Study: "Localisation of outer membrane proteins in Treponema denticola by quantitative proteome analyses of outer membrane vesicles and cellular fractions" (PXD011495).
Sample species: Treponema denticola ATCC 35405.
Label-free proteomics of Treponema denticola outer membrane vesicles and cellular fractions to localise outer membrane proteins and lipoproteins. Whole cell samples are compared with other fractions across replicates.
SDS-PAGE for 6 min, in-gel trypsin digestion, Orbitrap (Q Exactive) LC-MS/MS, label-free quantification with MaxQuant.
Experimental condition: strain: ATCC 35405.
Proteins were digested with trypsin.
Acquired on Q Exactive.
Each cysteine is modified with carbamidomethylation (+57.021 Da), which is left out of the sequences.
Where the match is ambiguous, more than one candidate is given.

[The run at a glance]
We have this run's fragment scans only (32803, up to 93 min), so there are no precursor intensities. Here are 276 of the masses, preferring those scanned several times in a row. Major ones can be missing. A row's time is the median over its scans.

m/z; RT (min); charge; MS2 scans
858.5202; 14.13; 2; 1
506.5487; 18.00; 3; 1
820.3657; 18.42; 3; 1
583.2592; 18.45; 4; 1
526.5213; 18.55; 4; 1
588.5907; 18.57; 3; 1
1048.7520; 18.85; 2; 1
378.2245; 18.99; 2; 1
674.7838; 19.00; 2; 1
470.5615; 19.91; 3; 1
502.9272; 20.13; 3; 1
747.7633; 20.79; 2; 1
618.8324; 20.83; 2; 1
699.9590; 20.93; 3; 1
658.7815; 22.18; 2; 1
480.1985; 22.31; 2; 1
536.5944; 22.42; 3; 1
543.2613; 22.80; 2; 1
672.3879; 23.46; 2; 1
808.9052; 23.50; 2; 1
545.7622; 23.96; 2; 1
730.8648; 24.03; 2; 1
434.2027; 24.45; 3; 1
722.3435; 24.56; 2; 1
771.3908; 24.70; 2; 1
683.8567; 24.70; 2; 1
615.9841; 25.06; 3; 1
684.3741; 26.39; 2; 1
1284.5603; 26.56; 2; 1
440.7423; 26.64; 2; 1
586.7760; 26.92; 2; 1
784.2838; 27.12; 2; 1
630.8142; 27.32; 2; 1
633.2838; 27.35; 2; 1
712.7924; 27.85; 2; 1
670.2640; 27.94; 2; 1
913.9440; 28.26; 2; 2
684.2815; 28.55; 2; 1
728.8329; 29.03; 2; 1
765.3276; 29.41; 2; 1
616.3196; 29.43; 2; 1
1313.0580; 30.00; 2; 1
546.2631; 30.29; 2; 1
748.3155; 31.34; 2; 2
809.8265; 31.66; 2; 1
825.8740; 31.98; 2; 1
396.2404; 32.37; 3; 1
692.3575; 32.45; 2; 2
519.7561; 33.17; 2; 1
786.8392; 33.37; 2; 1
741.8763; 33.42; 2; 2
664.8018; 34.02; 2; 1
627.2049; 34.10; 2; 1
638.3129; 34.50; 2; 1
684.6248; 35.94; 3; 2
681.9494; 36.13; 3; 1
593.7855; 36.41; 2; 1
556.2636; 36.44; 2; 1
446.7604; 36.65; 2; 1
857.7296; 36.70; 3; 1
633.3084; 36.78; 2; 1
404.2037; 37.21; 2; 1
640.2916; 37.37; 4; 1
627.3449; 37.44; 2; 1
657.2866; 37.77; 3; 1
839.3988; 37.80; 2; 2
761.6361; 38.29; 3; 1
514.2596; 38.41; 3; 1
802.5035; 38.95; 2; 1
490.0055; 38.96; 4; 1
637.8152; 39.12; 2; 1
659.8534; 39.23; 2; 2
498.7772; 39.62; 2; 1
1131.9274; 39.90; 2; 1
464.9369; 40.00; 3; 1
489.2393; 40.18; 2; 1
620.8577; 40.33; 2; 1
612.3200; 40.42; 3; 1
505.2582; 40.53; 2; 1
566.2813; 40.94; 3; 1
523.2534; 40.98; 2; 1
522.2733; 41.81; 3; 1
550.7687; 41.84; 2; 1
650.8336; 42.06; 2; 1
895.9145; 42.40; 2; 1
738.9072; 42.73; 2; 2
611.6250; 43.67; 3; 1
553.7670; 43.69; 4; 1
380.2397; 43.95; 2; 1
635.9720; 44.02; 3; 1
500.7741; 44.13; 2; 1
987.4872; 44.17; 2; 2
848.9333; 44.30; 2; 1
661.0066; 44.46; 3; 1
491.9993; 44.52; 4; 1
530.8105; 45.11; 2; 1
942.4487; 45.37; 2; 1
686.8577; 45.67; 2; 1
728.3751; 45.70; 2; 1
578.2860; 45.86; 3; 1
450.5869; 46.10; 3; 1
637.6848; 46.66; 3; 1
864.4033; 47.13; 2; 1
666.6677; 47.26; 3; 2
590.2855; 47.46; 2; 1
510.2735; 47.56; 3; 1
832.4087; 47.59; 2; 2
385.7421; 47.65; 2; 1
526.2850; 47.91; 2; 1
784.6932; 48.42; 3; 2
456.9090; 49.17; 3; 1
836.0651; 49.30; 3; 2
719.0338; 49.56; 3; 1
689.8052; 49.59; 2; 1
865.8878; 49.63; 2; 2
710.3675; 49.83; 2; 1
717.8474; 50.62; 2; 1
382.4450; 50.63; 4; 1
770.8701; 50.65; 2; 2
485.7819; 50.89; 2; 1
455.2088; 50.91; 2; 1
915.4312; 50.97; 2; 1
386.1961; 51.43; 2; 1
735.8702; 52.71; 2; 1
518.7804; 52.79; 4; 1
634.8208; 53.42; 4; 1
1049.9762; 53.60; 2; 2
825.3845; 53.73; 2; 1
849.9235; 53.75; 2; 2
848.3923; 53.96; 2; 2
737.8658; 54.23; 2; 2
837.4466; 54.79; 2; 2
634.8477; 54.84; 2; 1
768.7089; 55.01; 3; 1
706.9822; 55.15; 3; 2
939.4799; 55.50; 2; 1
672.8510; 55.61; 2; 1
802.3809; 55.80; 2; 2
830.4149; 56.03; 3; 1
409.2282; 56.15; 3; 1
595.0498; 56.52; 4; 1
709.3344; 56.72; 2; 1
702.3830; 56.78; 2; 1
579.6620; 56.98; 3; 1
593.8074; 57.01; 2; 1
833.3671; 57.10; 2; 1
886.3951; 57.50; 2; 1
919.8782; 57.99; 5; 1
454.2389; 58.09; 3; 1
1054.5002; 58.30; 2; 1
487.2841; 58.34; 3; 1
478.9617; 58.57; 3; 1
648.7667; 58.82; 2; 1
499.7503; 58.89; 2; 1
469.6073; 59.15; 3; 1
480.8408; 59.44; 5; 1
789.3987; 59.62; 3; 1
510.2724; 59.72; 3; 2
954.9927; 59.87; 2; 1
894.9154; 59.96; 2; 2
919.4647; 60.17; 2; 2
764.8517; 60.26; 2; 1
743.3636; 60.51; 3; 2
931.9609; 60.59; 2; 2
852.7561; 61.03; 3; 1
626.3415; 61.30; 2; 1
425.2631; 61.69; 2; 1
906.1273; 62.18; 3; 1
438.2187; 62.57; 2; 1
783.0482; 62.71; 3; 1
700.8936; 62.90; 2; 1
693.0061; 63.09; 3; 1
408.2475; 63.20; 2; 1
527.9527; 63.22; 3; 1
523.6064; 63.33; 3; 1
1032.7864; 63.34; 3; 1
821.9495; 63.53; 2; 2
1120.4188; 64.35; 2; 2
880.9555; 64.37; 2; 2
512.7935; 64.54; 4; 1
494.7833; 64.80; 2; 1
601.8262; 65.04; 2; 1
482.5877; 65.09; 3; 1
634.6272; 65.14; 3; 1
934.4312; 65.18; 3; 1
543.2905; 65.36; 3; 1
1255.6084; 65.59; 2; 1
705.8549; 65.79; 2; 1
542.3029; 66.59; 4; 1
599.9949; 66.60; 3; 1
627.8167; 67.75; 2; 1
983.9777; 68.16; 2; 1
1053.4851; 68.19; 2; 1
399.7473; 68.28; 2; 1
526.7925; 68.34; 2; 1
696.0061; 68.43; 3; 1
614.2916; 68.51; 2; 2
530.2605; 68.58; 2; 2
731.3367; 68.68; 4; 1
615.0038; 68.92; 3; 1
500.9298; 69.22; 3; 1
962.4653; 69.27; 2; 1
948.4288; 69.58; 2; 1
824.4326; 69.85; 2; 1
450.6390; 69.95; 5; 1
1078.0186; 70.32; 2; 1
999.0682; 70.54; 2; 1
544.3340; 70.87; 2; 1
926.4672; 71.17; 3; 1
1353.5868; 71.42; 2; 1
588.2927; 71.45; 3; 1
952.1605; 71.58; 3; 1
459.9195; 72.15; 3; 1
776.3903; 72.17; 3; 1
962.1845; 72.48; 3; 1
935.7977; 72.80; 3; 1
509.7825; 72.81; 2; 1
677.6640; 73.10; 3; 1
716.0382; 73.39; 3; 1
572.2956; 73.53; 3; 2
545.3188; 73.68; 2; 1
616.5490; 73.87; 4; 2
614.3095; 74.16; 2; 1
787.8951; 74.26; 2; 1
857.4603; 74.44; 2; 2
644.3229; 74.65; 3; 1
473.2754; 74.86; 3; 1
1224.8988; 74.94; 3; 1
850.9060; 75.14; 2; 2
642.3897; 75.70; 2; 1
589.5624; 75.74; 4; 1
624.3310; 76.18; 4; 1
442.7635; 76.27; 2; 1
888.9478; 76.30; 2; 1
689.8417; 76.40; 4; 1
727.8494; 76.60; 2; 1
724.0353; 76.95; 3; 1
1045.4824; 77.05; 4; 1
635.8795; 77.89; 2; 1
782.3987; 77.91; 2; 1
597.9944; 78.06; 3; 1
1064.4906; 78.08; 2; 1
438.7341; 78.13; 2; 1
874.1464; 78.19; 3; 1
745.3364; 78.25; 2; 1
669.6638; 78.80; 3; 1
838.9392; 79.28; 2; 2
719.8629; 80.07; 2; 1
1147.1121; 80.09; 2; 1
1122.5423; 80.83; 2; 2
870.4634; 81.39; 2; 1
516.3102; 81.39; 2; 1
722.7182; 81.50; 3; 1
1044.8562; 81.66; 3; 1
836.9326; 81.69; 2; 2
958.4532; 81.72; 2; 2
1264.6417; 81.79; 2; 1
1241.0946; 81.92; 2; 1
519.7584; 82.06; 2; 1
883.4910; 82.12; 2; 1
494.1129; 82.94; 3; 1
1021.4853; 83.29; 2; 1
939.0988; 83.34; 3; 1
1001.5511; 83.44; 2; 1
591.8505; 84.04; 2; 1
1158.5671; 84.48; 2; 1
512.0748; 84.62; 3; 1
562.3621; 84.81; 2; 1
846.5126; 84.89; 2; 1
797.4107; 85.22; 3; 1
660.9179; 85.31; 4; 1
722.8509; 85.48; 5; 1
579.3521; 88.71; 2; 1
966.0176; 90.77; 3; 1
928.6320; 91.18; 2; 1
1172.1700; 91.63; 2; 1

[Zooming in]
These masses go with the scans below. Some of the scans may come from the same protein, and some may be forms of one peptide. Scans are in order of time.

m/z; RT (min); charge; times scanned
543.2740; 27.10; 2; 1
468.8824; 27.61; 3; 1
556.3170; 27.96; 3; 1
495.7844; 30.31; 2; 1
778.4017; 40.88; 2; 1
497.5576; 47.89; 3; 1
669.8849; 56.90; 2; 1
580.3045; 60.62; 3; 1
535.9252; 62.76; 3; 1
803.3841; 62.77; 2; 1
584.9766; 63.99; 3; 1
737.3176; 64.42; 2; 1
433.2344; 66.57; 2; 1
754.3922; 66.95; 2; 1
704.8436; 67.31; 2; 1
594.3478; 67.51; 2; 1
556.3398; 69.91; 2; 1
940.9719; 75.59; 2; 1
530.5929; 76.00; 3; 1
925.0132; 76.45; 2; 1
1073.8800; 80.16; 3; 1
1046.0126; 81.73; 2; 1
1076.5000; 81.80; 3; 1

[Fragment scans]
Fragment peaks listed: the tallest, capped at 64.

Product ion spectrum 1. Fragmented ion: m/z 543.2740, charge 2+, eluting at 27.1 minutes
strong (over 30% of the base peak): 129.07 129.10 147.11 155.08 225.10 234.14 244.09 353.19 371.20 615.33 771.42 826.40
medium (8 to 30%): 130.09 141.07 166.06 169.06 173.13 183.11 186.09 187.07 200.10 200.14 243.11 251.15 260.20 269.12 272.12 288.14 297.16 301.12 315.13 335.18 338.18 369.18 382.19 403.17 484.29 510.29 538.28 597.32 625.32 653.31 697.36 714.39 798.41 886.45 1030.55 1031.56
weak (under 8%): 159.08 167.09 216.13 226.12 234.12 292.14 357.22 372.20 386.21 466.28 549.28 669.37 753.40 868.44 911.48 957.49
Interpreted peaks: 129.07 is b2+, 129.10 is y1-H2O+, 130.09 is y1-NH3+, 147.11 is y1+, 159.08 is internal AD-CO, 187.07 is internal AD, 200.10 is b3+, 216.13 is y2-H2O+, 225.10 is internal HS, 234.14 is y2+, 244.09 is internal GAD, 251.15 is internal IH, 272.12 is internal DGV, 288.14 is internal GVM, 301.12 is internal GADG, 315.13 is b4+, 338.18 is internal IHS, 353.19 is y3-H2O+, 371.20 is y3+, 382.19 is internal MIH, 386.21 is y7++, 403.17 is internal DGVM, 466.28 is y4-H2O+, 484.29 is y4+, 597.32 is y5-H2O+, 615.33 is y5+, 697.36 is y6-NH3+, 714.39 is y6+, 753.40 is y7-H2O+, 771.42 is y7+, 868.44 is y8-H2O+, 886.45 is y8+
Top candidate: AGADGVMIHSK - 99%

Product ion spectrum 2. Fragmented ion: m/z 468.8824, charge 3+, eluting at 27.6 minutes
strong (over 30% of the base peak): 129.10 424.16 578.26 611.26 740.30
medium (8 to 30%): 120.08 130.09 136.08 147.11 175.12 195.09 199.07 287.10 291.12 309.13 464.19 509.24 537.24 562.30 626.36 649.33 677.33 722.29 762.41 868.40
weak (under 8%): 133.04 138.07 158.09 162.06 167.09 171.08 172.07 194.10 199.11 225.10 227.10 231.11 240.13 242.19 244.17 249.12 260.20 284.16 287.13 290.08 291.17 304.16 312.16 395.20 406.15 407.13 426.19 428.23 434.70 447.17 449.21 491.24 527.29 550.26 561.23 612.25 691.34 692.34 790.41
Interpreted peaks: 120.08 is immonium F, 133.04 is immonium C(cam), 158.09 is y1-NH3+, 167.09 is a2+, 172.07 is internal GN, 175.12 is y1+, 195.09 is b2+, 242.19 is internal IK, 287.10 is internal GND, 287.13 is y2-NH3+, 290.08 is internal CE, 291.12 is b3-H2O+, 304.16 is y2+, 309.13 is b3+, 406.15 is b4-H2O+, 407.13 is b4-NH3+, 424.16 is b4+, 426.19 is y6-NH3++, 434.70 is y6++, 447.17 is y3-NH3+, 464.19 is y3+, 509.24 is a5+, 537.24 is b5+, 611.26 is y4+, 722.29 is y5-H2O+, 740.30 is y5+, 868.40 is y6+
Top candidate: HGNDIKEFCER - 99%

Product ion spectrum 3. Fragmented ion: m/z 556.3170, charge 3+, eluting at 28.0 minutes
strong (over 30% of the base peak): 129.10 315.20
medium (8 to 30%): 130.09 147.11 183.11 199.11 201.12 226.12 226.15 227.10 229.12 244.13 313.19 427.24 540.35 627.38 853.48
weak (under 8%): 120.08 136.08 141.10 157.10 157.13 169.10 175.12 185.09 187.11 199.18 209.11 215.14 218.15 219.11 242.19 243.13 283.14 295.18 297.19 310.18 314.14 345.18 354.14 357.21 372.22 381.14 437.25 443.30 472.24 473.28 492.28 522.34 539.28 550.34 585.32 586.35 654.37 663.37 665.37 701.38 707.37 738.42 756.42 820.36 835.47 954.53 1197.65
Interpreted peaks: 129.10 is y1-H2O+, 130.09 is y1-NH3+, 141.10 is internal PA-CO, 147.11 is y1+, 157.10 is internal SP-CO, 169.10 is internal PA, 185.09 is internal SP, 199.11 is internal TP, 201.12 is a2+, 218.15 is y2+, 226.15 is internal PK, 227.10 is internal PE, 229.12 is b2+, 242.19 is internal IK, 244.13 is internal KD, 295.18 is internal SPK-H2O, 297.19 is y3-H2O+, 313.19 is internal SPK, 314.14 is internal PES, 315.20 is y3+, 345.18 is internal DKT, 357.21 is b6++, 372.22 is internal KDK, 427.24 is y8++, 443.30 is y4+, 472.24 is internal DIKD, 539.28 is internal PESPK, 540.35 is y5+, 585.32 is b5+, 627.38 is y6+, 654.37 is y12-H2O++, 663.37 is y12++, 738.42 is y7-H2O+, 756.42 is y7+, 835.47 is y8-H2O+, 853.48 is y8+, 954.53 is y9+, 1197.65 is y11+
Top candidate: LDIKDKTPESPKPAK - 99%

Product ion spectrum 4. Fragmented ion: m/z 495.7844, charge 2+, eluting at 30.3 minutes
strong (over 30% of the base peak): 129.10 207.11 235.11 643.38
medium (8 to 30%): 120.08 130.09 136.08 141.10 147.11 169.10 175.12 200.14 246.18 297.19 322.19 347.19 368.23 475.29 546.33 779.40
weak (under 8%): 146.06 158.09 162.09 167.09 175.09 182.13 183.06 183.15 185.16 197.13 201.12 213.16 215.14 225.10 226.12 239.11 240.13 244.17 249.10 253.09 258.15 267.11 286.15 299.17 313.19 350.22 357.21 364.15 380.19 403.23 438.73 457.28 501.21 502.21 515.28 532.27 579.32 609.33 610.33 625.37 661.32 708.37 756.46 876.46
Interpreted peaks: 120.08 is immonium F, 129.10 is y1-H2O+, 130.09 is y1-NH3+, 141.10 is internal PA-CO, 147.11 is y1+, 169.10 is internal PA, 200.14 is internal AK, 207.11 is a2+, 235.11 is b2+, 258.15 is y2-H2O+, 297.19 is internal PAK, 313.19 is y6-H2O++, 322.19 is y6++, 347.19 is y3+, 368.23 is internal PAKA, 457.28 is y4-H2O+, 475.29 is y4+, 546.33 is y5+, 625.37 is y6-H2O+, 643.38 is y6+, 756.46 is y7+
Top candidate: SFIPAKAEK - 98%

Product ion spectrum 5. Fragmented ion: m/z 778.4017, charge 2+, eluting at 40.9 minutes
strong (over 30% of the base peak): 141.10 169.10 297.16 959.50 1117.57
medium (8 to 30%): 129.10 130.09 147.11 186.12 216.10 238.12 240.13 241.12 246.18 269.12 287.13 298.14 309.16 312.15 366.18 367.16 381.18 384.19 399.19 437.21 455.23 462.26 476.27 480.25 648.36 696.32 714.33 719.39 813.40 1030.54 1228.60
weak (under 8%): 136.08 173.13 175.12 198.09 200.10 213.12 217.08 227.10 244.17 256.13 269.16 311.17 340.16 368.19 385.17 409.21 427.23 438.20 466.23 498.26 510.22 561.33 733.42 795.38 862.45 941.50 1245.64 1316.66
Interpreted peaks: 129.10 is y1-H2O+, 130.09 is y1-NH3+, 147.11 is y1+, 238.12 is internal SAP-H2O, 240.13 is b3+, 246.18 is y2+, 256.13 is internal SAP, 269.12 is internal AQS-H2O, 287.13 is internal AQS, 297.16 is internal PAQ, 311.17 is b4+, 312.15 is internal APE(me), 368.19 is internal APAQ, 384.19 is internal PAQS, 399.19 is internal SAPE(me), 455.23 is internal PAQSA, 462.26 is y4+, 480.25 is y9++, 498.26 is internal PE(me)ASV, 561.33 is y5+, 648.36 is y6+, 719.39 is y7+, 862.45 is y8+, 941.50 is y9-H2O+, 959.50 is y9+, 1030.54 is y10+, 1117.57 is y11+, 1228.60 is y12-NH3+, 1245.64 is y12+, 1316.66 is y13+
Top candidate: AAPAQSAPE(me)ASVSEVK - 90%

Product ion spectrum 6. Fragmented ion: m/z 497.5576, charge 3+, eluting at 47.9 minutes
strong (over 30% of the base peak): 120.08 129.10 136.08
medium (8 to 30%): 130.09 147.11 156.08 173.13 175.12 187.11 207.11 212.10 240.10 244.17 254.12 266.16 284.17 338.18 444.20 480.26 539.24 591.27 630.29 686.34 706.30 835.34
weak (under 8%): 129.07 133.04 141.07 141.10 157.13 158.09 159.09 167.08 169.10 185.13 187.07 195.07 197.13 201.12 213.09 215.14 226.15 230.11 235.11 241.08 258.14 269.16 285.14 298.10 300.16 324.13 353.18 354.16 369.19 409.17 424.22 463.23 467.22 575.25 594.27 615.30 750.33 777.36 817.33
Interpreted peaks: 120.08 is immonium F, 129.10 is y1-H2O+, 130.09 is y1-NH3+, 133.04 is immonium C(cam), 147.11 is y1+, 230.11 is a2+, 240.10 is b2-H2O+, 241.08 is b2-NH3+, 266.16 is y2-H2O+, 284.17 is y2+, 300.16 is internal LAD, 353.18 is b3-H2O+, 354.16 is b3-NH3+, 409.17 is y6-H2O++, 424.22 is b4-H2O+, 444.20 is y3+, 539.24 is b5-H2O+, 591.27 is y4+, 706.30 is y5+, 817.33 is y6-H2O+, 835.34 is y6+
Top candidate: QELADVEDFCHK - 99%

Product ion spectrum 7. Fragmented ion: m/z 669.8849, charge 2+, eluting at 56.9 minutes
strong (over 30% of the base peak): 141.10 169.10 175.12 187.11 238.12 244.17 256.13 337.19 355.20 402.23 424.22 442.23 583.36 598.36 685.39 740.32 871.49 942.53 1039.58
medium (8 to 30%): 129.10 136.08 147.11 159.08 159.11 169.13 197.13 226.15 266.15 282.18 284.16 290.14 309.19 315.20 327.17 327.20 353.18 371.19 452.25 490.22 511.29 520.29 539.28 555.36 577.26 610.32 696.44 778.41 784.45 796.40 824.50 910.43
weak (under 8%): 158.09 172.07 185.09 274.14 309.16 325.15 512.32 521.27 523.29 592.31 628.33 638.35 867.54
Interpreted peaks: 129.10 is y1-H2O+, 147.11 is y1+, 159.08 is internal AS, 159.11 is a2+, 169.10 is b2-H2O+, 169.13 is internal PV-CO, 185.09 is internal SP, 187.11 is b2+, 197.13 is internal PV, 226.15 is y2-H2O+, 238.12 is internal PAS-H2O, 244.17 is y2+, 256.13 is internal PAS, 266.15 is internal VSP-H2O, 274.14 is internal SVS, 282.18 is b3-H2O+, 284.16 is internal VSP, 315.20 is y3+, 355.20 is internal PASV, 371.19 is internal SVSP, 402.23 is y4+, 442.23 is internal PASVS, 452.25 is internal PVSAP, 511.29 is y11-H2O++, 520.29 is y11++, 539.28 is internal PASVSP, 598.36 is y6+, 685.39 is y7+, 784.45 is y8+, 871.49 is y9+, 942.53 is y10+, 1039.58 is y11+
Top candidate: VSIPASVSPVSAPK - 99%
Another precursor seems to contribute: LRELAIQASNGIYSAEDR/3 at m/z 669.35, with 175.12 is y1+, 290.14 is y2+, 490.22 is y4+, 512.32 is b4+, 577.26 is y5+, 583.36 is b5+, 696.44 is b6+, 740.32 is y6+, 824.50 is b7+, 910.43 is y8+

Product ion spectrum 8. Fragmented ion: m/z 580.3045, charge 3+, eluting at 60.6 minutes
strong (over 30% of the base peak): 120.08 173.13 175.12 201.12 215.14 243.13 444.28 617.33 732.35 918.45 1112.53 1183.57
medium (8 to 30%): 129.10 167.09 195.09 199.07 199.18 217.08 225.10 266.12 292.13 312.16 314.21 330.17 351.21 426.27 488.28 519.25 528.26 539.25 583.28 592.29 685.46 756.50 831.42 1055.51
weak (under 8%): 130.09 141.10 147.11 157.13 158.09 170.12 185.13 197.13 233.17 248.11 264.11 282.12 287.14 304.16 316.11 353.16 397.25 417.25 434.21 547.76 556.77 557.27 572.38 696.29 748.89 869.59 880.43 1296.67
Interpreted peaks: 157.13 is internal IA-CO, 158.09 is y1-NH3+, 167.09 is internal GH-CO, 173.13 is internal SL-CO, 175.12 is y1+, 185.13 is internal IA, 195.09 is internal GH, 199.07 is internal ES-H2O, 201.12 is internal SL, 215.14 is a2+, 217.08 is internal ES, 225.10 is internal HS, 243.13 is b2+, 264.11 is internal GHS-H2O, 266.12 is internal AGH, 282.12 is internal GHS, 287.14 is y2-NH3+, 304.16 is y2+, 312.16 is b3-H2O+, 314.21 is internal SLI, 316.11 is internal DEA, 330.17 is b3+, 353.16 is internal AGHS, 417.25 is y3+, 488.28 is y4+, 519.25 is y9-H2O++, 528.26 is y9++, 547.76 is y10-H2O++, 556.77 is y10++, 557.27 is y10++ 13C, 583.28 is y11-H2O++, 592.29 is y11++, 617.33 is y5+, 732.35 is y6+, 748.89 is y14++, 831.42 is y7+, 918.45 is y8+, 1055.51 is y9+, 1112.53 is y10+, 1183.57 is y11+, 1296.67 is y12+
Top candidate: LESLIAGHSVDEALER - 99%

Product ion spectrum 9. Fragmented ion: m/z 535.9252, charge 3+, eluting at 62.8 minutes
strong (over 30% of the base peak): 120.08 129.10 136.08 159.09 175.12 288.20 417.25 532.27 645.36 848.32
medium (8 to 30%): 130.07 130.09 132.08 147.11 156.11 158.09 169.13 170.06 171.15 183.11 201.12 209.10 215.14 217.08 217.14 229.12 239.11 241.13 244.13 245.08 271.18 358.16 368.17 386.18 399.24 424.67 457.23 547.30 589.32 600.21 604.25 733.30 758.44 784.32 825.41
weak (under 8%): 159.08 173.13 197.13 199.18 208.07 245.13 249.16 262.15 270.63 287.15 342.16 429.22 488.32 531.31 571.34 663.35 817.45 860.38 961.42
Interpreted peaks: 120.08 is immonium F, 158.09 is y1-NH3+, 175.12 is y1+, 209.10 is internal HA, 217.08 is internal ED-CO, 229.12 is b4++, 239.11 is internal TH, 245.08 is internal ED, 271.18 is y2-NH3+, 288.20 is y2+, 358.16 is internal EDL, 368.17 is b3-H2O+, 386.18 is b3+, 399.24 is y3-H2O+, 417.25 is y3+, 424.67 is b7++, 429.22 is a4+, 457.23 is b4+, 532.27 is y4+, 604.25 is b5+, 645.36 is y5+, 733.30 is b6+, 758.44 is y6+, 784.32 is b7-CH4SO+, 848.32 is b7+, 961.42 is b8+
Top candidate: FTHAM(ox)EDLLDEIR - 99%

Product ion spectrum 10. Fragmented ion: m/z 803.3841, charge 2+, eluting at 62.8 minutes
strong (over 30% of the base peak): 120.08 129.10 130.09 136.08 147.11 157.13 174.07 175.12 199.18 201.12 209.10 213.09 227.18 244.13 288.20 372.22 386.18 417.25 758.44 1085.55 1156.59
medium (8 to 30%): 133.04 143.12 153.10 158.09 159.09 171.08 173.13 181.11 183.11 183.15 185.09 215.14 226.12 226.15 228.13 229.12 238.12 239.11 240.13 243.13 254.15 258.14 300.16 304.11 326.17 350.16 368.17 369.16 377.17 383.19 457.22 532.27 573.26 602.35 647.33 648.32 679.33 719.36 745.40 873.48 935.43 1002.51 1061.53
Same neutral mass as scan 9, in a different charge state and at about the same time. Recurring here: that scan's b3+, b4+, y1+, y2+, y3+, y4+ and y6+.
Interpreted peaks: 120.08 is immonium F, 158.09 is y1-NH3+, 175.12 is y1+, 288.20 is y2+, 368.17 is b3-H2O+, 386.18 is b3+, 417.25 is y3+, 457.22 is b4+, 532.27 is y4+, 647.33 is y11-CH4SO++, 679.33 is y11++, 758.44 is y6+, 1002.51 is y8+, 1085.55 is y9-CH4SO+, 1156.59 is y10-CH4SO+
Top candidate: FTHAM(ox)EDLLDEIR - 99%

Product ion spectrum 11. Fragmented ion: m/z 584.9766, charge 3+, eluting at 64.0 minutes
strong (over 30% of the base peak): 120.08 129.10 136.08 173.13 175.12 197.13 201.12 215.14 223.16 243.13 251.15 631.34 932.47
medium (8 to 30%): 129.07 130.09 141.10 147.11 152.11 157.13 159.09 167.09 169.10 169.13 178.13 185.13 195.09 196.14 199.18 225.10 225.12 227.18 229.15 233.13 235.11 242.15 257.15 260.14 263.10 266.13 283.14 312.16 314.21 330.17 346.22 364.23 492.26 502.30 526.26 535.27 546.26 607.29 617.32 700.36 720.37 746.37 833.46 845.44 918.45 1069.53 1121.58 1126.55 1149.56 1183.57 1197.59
Against scan 8, this peptide measures about 14.02 Da heavier. Recurring here: that scan's b2+, b3+ and y1+. Shifted by that mass: scan 8's y4+ to 502.30, y5+ to 631.34, y6+ to 746.37, y7+ to 845.44, y8+ to 932.47.
Interpreted peaks: 175.12 is y1+, 215.14 is a2+, 225.12 is b2-H2O+, 242.15 is internal IAG, 243.13 is b2+, 266.13 is internal AGH, 312.16 is b3-H2O+, 314.21 is internal SLI, 330.17 is b3+, 502.30 is y4+, 526.26 is y9-H2O++, 535.27 is y9++, 631.34 is y5+, 746.37 is y6+, 845.44 is y7+, 932.47 is y8+, 1069.53 is y9+, 1126.55 is y10+, 1197.59 is y11+
Top candidate: LESLIAGHSVDEALE(me)R - 85%; alternatively something unlisted - 15%

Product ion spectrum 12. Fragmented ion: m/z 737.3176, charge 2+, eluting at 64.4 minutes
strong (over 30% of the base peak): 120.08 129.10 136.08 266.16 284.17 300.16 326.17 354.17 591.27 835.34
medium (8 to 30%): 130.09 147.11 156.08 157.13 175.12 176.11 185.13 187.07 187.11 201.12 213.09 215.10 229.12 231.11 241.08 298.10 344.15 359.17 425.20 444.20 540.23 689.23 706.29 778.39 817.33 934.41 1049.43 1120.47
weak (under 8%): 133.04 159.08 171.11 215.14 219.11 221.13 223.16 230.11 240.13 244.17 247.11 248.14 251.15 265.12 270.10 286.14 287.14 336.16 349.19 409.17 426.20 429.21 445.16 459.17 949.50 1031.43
Compared with scan 6, the neutral mass is about 17.03 Da lighter. The peaks in common include scan 6's y1+, y2+, y3+, y4+, y5+ and y6+.
Interpreted peaks: 120.08 is immonium F, 129.10 is y1-H2O+, 130.09 is y1-NH3+, 133.04 is immonium C(cam), 147.11 is y1+, 157.13 is internal LA-CO, 159.08 is internal AD-CO, 185.13 is internal LA, 187.07 is internal AD, 187.11 is internal DV-CO, 201.12 is internal VE-CO, 213.09 is a2+, 215.10 is internal DV, 229.12 is internal VE, 241.08 is b2+, 266.16 is y2-H2O+, 270.10 is internal CH-CO, 284.17 is y2+, 286.14 is internal ADV, 298.10 is internal CH, 300.16 is internal LAD, 326.17 is a3+, 336.16 is b3-H2O+, 344.15 is internal DVE, 354.17 is b3+, 409.17 is y6-H2O++, 425.20 is b4+, 444.20 is y3+, 459.17 is internal DVED, 540.23 is b5+, 591.27 is y4+, 706.29 is y5+, 817.33 is y6-H2O+, 835.34 is y6+, 934.41 is y7+, 1031.43 is y8-H2O+, 1049.43 is y8+, 1120.47 is y9+
Top candidate: (pyro)-QELADVEDFCHK - 99%

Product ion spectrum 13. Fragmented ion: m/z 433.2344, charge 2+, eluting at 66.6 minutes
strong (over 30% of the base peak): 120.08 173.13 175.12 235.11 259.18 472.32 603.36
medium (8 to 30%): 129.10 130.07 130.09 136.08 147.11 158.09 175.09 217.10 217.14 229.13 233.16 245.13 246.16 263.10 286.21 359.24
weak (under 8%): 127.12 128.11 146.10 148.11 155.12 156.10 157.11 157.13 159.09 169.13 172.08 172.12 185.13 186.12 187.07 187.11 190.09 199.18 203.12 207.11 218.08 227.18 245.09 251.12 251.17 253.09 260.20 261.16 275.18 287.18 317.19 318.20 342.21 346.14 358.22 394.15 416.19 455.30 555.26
Interpreted peaks: 120.08 is immonium F, 157.11 is y1-H2O+, 157.13 is internal IA-CO, 158.09 is y1-NH3+, 175.12 is y1+, 185.13 is internal IA, 199.18 is internal II-CO, 217.14 is internal MI-CO, 227.18 is internal II, 229.13 is y2-NH3+, 235.11 is a2+, 245.09 is b2-H2O+, 245.13 is internal MI, 246.16 is y2+, 263.10 is b2+, 342.21 is y3-NH3+, 358.22 is internal MII, 359.24 is y3+, 394.15 is b3+, 455.30 is y4-NH3+, 472.32 is y4+, 603.36 is y5+
Top candidate: DFMIIAR - 99%

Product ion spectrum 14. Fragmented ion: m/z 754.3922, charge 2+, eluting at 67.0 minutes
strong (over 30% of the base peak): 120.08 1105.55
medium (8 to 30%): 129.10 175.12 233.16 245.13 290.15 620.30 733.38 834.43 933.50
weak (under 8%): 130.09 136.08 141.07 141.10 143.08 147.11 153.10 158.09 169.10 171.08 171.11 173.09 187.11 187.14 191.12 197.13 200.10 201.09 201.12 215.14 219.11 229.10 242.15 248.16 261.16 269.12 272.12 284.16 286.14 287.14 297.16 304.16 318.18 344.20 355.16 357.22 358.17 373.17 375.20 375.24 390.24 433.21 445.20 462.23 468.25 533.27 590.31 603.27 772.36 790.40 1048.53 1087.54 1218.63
Interpreted peaks: 120.08 is immonium F, 143.08 is b2+, 158.09 is y1-NH3+, 171.11 is internal IG, 173.09 is internal AE-CO, 175.12 is y1+, 187.14 is internal TL-CO, 191.12 is internal AF-CO, 197.13 is internal TL-H2O, 201.09 is internal AE, 201.12 is internal VT, 215.14 is internal TL, 219.11 is internal AF, 233.16 is internal FI-CO, 261.16 is internal FI, 272.12 is internal GDV, 287.14 is y2-NH3+, 290.15 is b3+, 304.16 is y2+, 318.18 is internal FIG, 358.17 is y3-NH3+, 373.17 is internal GDVT, 375.20 is y3+, 433.21 is internal FIGD, 445.20 is y4-NH3+, 462.23 is y4+, 533.27 is y5+, 603.27 is y6-NH3+, 620.30 is y6+, 733.38 is y7+, 834.43 is y8+, 933.50 is y9+, 1048.53 is y10+, 1087.54 is y11-H2O+, 1105.55 is y11+, 1218.63 is y12+
Top candidate: AAFIGDVTLSASAER - 99%

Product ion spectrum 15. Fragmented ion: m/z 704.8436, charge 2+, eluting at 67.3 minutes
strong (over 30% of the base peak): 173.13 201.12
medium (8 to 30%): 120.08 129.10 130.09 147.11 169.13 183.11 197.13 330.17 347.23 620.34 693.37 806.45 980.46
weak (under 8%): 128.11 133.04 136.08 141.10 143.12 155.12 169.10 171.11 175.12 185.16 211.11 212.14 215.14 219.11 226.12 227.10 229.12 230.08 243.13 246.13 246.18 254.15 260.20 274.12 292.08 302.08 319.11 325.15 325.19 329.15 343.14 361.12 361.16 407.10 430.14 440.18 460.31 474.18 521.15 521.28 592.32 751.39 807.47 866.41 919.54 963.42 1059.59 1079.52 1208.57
Interpreted peaks: 129.10 is y1-H2O+, 130.09 is y1-NH3+, 133.04 is immonium C(cam), 147.11 is y1+, 173.13 is a2+, 183.11 is b2-H2O+, 201.12 is b2+, 211.11 is internal EV-H2O, 215.14 is internal LE-CO, 229.12 is internal EV, 230.08 is internal ND, 243.13 is internal LE, 260.20 is y2+, 274.12 is internal CL, 292.08 is internal MC, 329.15 is internal VND, 330.17 is b3+, 347.23 is y3+, 361.12 is internal NDM, 407.10 is internal DMC, 460.31 is y4+, 521.15 is internal NDMC, 620.34 is y5+, 751.39 is y6+, 866.41 is y7+, 963.42 is y8-NH3+, 980.46 is y8+, 1079.52 is y9+, 1208.57 is y10+
Top candidate: SLEVNDMCLSIK - 99%

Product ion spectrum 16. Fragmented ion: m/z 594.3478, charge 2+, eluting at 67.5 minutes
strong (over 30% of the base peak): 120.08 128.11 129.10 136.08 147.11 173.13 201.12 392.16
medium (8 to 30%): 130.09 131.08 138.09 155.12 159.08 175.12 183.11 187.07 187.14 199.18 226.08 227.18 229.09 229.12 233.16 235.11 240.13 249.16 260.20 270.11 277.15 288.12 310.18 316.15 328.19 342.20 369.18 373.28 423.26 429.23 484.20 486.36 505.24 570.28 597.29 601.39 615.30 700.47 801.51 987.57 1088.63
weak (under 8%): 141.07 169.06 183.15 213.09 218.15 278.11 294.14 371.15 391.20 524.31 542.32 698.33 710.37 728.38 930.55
Interpreted peaks: 129.10 is y1-H2O+, 130.09 is y1-NH3+, 147.11 is y1+, 173.13 is a2+, 183.11 is b2-H2O+, 201.12 is b2+, 240.13 is b3-H2O+, 260.20 is y2+, 270.11 is internal TGE-H2O, 288.12 is internal TGE, 316.15 is internal TVD, 328.19 is internal VDL, 342.20 is internal DLL, 369.18 is b4-H2O+, 373.28 is y3+, 429.23 is internal TVDL, 486.36 is y4+, 601.39 is y5+, 801.51 is y7+, 930.55 is y8+, 987.57 is y9+, 1088.63 is y10+
Top candidate: VTGETVDLLLK - 99%

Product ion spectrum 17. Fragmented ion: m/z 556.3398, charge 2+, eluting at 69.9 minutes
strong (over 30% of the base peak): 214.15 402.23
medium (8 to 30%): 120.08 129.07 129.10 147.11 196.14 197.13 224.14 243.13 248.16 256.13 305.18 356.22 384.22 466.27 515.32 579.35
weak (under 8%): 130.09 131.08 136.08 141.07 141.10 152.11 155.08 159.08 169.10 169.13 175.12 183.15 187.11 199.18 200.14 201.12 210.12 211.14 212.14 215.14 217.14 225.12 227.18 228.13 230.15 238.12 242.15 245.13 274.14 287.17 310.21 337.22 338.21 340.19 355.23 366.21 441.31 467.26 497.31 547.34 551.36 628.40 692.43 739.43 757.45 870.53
Interpreted peaks: 129.10 is y1-H2O+, 130.09 is y1-NH3+, 131.08 is internal GT-CO, 141.07 is internal GT-H2O, 147.11 is y1+, 155.08 is internal PG, 159.08 is internal GT, 183.15 is internal IP-CO, 199.18 is internal IL-CO, 211.14 is internal IP, 214.15 is a2+, 215.14 is internal LE-CO, 224.14 is b2-H2O+, 225.12 is b2-NH3+, 227.18 is internal IL, 230.15 is y2-H2O+, 238.12 is internal PGT-H2O, 242.15 is b2+, 243.13 is internal LE, 248.16 is y2+, 256.13 is internal PGT, 287.17 is y3-H2O+, 305.18 is y3+, 337.22 is b3-H2O+, 338.21 is b3-NH3+, 355.23 is b3+, 356.22 is internal ILE, 384.22 is y4-H2O+, 402.23 is y4+, 466.27 is b4-H2O+, 497.31 is y5-H2O+, 515.32 is y5+, 547.34 is precursor-H2O++, 579.35 is b5-H2O+, 628.40 is y6+, 692.43 is b6-H2O+, 739.43 is y7-H2O+, 757.45 is y7+, 870.53 is y8+
Top candidate: QILELIPGTK - 99%

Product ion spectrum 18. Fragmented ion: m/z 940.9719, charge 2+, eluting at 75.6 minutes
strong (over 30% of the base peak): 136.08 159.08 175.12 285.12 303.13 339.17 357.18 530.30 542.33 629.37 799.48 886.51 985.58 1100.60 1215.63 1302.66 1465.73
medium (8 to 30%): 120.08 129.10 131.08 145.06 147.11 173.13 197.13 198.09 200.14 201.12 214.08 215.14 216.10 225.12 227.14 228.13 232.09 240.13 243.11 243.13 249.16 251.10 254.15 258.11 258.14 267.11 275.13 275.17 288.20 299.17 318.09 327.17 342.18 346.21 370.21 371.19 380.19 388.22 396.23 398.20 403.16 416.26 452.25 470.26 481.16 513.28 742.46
Interpreted peaks: 131.08 is a2+, 136.08 is immonium Y, 145.06 is internal SG, 159.08 is b2+, 173.13 is internal SI-CO, 175.12 is y1+, 198.09 is b3-H2O+, 201.12 is internal SI, 214.08 is internal SGS-H2O, 216.10 is b3+, 232.09 is internal SGS, 240.13 is internal GSI-H2O, 243.11 is internal NQ, 251.10 is internal YS, 258.14 is internal GSI, 275.13 is a4+, 285.12 is b4-H2O+, 288.20 is y2+, 303.13 is b4+, 318.09 is internal SDD, 342.18 is internal VNQ, 398.20 is b5-H2O+, 416.26 is y3+, 481.16 is internal YSDD, 513.28 is y4-NH3+, 530.30 is y4+, 629.37 is y5+, 742.46 is y6+, 799.48 is y7+, 886.51 is y8+, 985.58 is y9+, 1100.60 is y10+, 1215.63 is y11+, 1302.66 is y12+, 1465.73 is y13+
Top candidate: ASGSIYSDDVSGIVNQLR - 99%

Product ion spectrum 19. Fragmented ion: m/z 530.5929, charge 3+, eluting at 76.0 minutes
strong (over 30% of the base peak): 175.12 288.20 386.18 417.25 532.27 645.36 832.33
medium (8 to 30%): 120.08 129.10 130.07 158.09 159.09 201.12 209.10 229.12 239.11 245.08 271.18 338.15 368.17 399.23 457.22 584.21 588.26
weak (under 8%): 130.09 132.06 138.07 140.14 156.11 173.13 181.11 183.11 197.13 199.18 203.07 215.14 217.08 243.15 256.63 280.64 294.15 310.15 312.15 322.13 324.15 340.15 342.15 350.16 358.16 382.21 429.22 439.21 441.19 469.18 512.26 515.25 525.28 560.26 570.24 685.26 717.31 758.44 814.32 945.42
Compared with scan 10, the neutral mass is about 16.00 Da lighter. The peaks in common include that scan's b3+, b4+, y1+, y2+, y3+, y4+ and y6+.
Interpreted peaks: 120.08 is immonium F, 158.09 is y1-NH3+, 175.12 is y1+, 181.11 is internal HA-CO, 201.12 is internal DL-CO, 209.10 is internal HA, 217.08 is internal ED-CO, 229.12 is internal DL, 239.11 is internal TH, 245.08 is internal ED, 271.18 is y2-NH3+, 288.20 is y2+, 310.15 is internal THA, 340.15 is internal HAM, 358.16 is internal EDL, 368.17 is b3-H2O+, 386.18 is b3+, 399.23 is y3-H2O+, 417.25 is y3+, 429.22 is a4+, 439.21 is b4-H2O+, 441.19 is internal THAM, 457.22 is b4+, 515.25 is y4-NH3+, 532.27 is y4+, 560.26 is a5+, 588.26 is b5+, 645.36 is y5+, 717.31 is b6+, 758.44 is y6+, 814.32 is b7-H2O+, 832.33 is b7+, 945.42 is b8+
Top candidate: FTHAMEDLLDEIR - 99%

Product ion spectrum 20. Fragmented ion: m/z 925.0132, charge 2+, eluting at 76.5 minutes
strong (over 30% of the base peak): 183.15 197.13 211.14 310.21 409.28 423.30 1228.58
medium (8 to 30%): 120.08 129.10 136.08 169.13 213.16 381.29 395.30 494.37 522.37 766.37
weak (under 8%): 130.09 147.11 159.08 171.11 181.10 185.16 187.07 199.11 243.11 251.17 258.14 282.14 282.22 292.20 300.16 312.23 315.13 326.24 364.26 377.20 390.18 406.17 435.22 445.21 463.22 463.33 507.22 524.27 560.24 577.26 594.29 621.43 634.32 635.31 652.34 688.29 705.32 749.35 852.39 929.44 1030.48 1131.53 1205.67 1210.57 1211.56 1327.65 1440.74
Interpreted peaks: 120.08 is immonium F, 129.10 is y1-H2O+, 130.09 is y1-NH3+, 136.08 is immonium Y, 147.11 is y1+, 169.13 is a2+, 171.11 is internal PT-CO, 181.10 is internal PT-H2O, 183.15 is internal PI-CO, 185.16 is internal IV-CO, 197.13 is b2+, 199.11 is internal PT, 211.14 is internal PI, 213.16 is internal IV, 243.11 is internal NQ, 258.14 is y2-H2O+, 282.14 is internal PTT-H2O, 282.22 is a3+, 292.20 is b3-H2O+, 300.16 is internal PTT, 310.21 is b3+, 312.23 is internal VLV, 326.24 is internal IVL, 377.20 is y3+, 381.29 is a4+, 390.18 is internal NQF, 406.17 is internal YNQ, 409.28 is b4+, 423.30 is internal PIVL, 463.22 is internal PTTY, 494.37 is a5+, 507.22 is internal TYNQ, 522.37 is b5+, 524.27 is y4+, 577.26 is internal PTTYN, 621.43 is b6+, 634.32 is y5-H2O+, 635.31 is y5-NH3+, 652.34 is y5+, 705.32 is internal PTTYNQ, 749.35 is y6-NH3+, 766.37 is y6+, 929.44 is y7+, 1030.48 is y8+, 1131.53 is y9+, 1210.57 is y10-H2O+, 1211.56 is y10-NH3+, 1228.58 is y10+, 1327.65 is y11+, 1440.74 is y12+
Top candidate: VPIVLVPTTYNQFTEK - 99%

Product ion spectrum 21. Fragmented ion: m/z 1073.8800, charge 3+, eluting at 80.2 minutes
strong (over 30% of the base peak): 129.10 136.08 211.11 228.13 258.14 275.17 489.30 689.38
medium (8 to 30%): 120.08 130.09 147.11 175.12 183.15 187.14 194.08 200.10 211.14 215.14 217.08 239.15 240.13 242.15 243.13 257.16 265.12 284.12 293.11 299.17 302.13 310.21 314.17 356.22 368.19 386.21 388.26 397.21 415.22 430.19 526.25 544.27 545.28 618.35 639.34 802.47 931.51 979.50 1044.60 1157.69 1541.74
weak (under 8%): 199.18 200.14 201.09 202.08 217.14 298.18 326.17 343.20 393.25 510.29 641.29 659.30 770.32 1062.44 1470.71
Interpreted peaks: 120.08 is immonium F, 129.10 is y1-H2O+, 130.09 is y1-NH3+, 136.08 is immonium Y, 147.11 is y1+, 187.14 is internal TI-CO, 200.10 is internal QA, 200.14 is a2+, 201.09 is internal AE, 202.08 is internal SN, 211.11 is b2-NH3+, 215.14 is internal TI, 217.08 is internal SE, 228.13 is b2+, 242.15 is internal IQ, 243.13 is internal EI, 257.16 is y2-H2O+, 258.14 is y2-NH3+, 265.12 is internal EY-CO, 275.17 is y2+, 284.12 is internal AET-H2O, 293.11 is internal EY, 299.17 is b3+, 302.13 is internal AET, 314.17 is internal ELA, 343.20 is internal TIQ, 356.22 is internal EIL, 368.19 is b4-H2O+, 386.21 is b4+, 388.26 is y3+, 415.22 is internal LAET, 430.19 is internal SNLD, 489.30 is y4+, 544.27 is b6+, 618.35 is y5+, 641.29 is b7-NH3+, 689.38 is y6+, 802.47 is y7+, 931.51 is y8+, 979.50 is y16-H2O++, 1044.60 is y9+, 1157.69 is y10+
Top candidate: VQASASNLDIKDYFSEYEILELAETIQK with an M+2 precursor - 90%; alternatively VQASASN(deam)LDIKDYFSEYEILELAETIQK with an M+1 precursor - 5%
The extra dalton could be deamidation or an isotope peak.

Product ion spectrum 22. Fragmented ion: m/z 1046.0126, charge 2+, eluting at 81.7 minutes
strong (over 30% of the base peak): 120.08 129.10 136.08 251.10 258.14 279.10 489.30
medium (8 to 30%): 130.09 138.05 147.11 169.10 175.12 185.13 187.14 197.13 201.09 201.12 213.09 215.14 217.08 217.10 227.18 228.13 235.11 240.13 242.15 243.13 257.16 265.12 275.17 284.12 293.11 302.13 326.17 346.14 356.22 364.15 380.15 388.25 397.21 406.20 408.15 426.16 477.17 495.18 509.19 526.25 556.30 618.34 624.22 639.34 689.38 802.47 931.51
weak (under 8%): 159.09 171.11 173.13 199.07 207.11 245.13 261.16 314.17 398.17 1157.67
Interpreted peaks: 120.08 is immonium F, 129.10 is y1-H2O+, 130.09 is y1-NH3+, 136.08 is immonium Y, 147.11 is y1+, 185.13 is internal LA, 187.14 is internal TI-CO, 197.13 is internal TI-H2O, 199.07 is internal SE-H2O, 201.09 is internal AE, 207.11 is internal FS-CO, 215.14 is internal TI, 217.08 is internal SE, 227.18 is internal IL, 235.11 is internal FS, 242.15 is internal IQ, 243.13 is internal EI, 251.10 is a2+, 257.16 is y2-H2O+, 258.14 is y2-NH3+, 265.12 is internal EY-CO, 275.17 is y2+, 279.10 is b2+, 284.12 is internal AET-H2O, 293.11 is internal EY, 302.13 is internal AET, 314.17 is internal ELA, 346.14 is internal FSE-H2O, 356.22 is internal EIL, 364.15 is internal FSE, 388.25 is y3+, 398.17 is a3+, 406.20 is internal YEI, 426.16 is b3+, 489.30 is y4+, 495.18 is b4-H2O+, 509.19 is internal SEYE, 618.34 is y5+, 624.22 is b5-H2O+, 689.38 is y6+, 802.47 is y7+, 931.51 is y8+, 1157.67 is y10+
Top candidate: DYFSEYEILELAETIQK - 99%

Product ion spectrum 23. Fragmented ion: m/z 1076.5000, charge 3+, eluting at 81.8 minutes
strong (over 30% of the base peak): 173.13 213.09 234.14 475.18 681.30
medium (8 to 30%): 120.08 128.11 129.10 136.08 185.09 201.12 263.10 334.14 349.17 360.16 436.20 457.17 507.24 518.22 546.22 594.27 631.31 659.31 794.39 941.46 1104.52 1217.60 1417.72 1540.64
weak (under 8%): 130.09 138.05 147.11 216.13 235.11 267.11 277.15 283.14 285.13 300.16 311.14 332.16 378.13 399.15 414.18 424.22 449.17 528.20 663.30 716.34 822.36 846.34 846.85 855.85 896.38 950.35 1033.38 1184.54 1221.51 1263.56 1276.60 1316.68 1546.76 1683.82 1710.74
Interpreted peaks: 120.08 is immonium F, 129.10 is y1-H2O+, 130.09 is y1-NH3+, 136.08 is immonium Y, 147.11 is y1+, 173.13 is a2+, 185.09 is internal PD-CO, 201.12 is b2+, 213.09 is internal PD, 216.13 is y2-H2O+, 234.14 is y2+, 235.11 is internal DF-CO, 263.10 is internal DF, 267.11 is internal HE, 277.15 is internal LY, 283.14 is internal YF-CO, 285.13 is internal FH, 300.16 is internal DAL, 311.14 is internal YF, 334.14 is internal FDA, 349.17 is y3+, 360.16 is internal PDF, 378.13 is internal DFD, 414.18 is internal EFH, 424.22 is internal IYF, 436.20 is y4+, 449.17 is internal DFDA, 475.18 is internal PDFD, 507.24 is y5+, 546.22 is internal PDFDA, 594.27 is y6+, 659.31 is internal PDFDAL, 663.30 is y7-H2O+, 681.30 is y7+, 794.39 is y8+, 941.46 is y9+, 1104.52 is y10+, 1217.60 is y11+, 1316.68 is y12+, 1417.72 is y13+, 1546.76 is y14+, 1683.82 is y15+
Top candidate: TVPDFDALYEDEFHETVIYFLSSASDSK with an M+2 precursor - 99%

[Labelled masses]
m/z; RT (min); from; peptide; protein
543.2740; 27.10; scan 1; AGADGVMIHSK; phosphoenolpyruvate mutase (Q73MU4)
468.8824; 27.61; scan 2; HGNDIKEFCER; phosphoenolpyruvate mutase (Q73MU4)
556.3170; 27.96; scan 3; LDIKDKTPESPKPAK; cheA
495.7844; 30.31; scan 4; SFIPAKAEK; cheA
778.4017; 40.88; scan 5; AAPAQSAPE(me)ASVSEVK; cheA
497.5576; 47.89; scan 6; QELADVEDFCHK; phosphoenolpyruvate mutase (Q73MU4)
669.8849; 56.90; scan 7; VSIPASVSPVSAPK; cheA
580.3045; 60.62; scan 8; LESLIAGHSVDEALER; phosphoenolpyruvate mutase (Q73MU4)
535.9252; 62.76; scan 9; FTHAM(ox)EDLLDEIR; cheA
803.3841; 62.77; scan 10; FTHAM(ox)EDLLDEIR; cheA
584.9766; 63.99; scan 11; LESLIAGHSVDEALE(me)R; phosphoenolpyruvate mutase (Q73MU4)
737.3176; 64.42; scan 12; (pyro)-QELADVEDFCHK; phosphoenolpyruvate mutase (Q73MU4)
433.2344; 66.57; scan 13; DFMIIAR; phosphoenolpyruvate mutase (Q73MU4)
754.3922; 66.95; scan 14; AAFIGDVTLSASAER; cheA
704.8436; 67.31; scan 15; SLEVNDMCLSIK; phosphoenolpyruvate mutase (Q73MU4)
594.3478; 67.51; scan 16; VTGETVDLLLK; cheA
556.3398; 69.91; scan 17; QILELIPGTK; phosphoenolpyruvate mutase (Q73MU4)
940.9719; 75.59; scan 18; ASGSIYSDDVSGIVNQLR; cheA
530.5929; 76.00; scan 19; FTHAMEDLLDEIR; cheA
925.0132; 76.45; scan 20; VPIVLVPTTYNQFTEK; phosphoenolpyruvate mutase (Q73MU4)
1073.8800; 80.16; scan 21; VQASASNLDIKDYFSEYEILELAETIQK with an M+2 precursor; cheA
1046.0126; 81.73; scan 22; DYFSEYEILELAETIQK; cheA
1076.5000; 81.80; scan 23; TVPDFDALYEDEFHETVIYFLSSASDSK with an M+2 precursor; cheA

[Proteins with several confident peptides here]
- Scans 1, 2, 6, 8, 11, 12, 13, 15, 17 and 20: 8 peptides of phosphoenolpyruvate mutase (TDE_1413, Q73MU4). These scans cover residues 277-288, 300-322, 329-339, 342-352, 360-375 and 412-433 of its 433 residues.
- Scans 3, 4, 5, 7, 9, 10, 14, 16, 18, 19, 21, 22 and 23: 11 peptides of Chemotaxis protein CheA (cheA, F7IW68). These scans cover residues 69-81, 87-97, 110-136, 146-187, 225-252 and 257-302 of its 801 residues.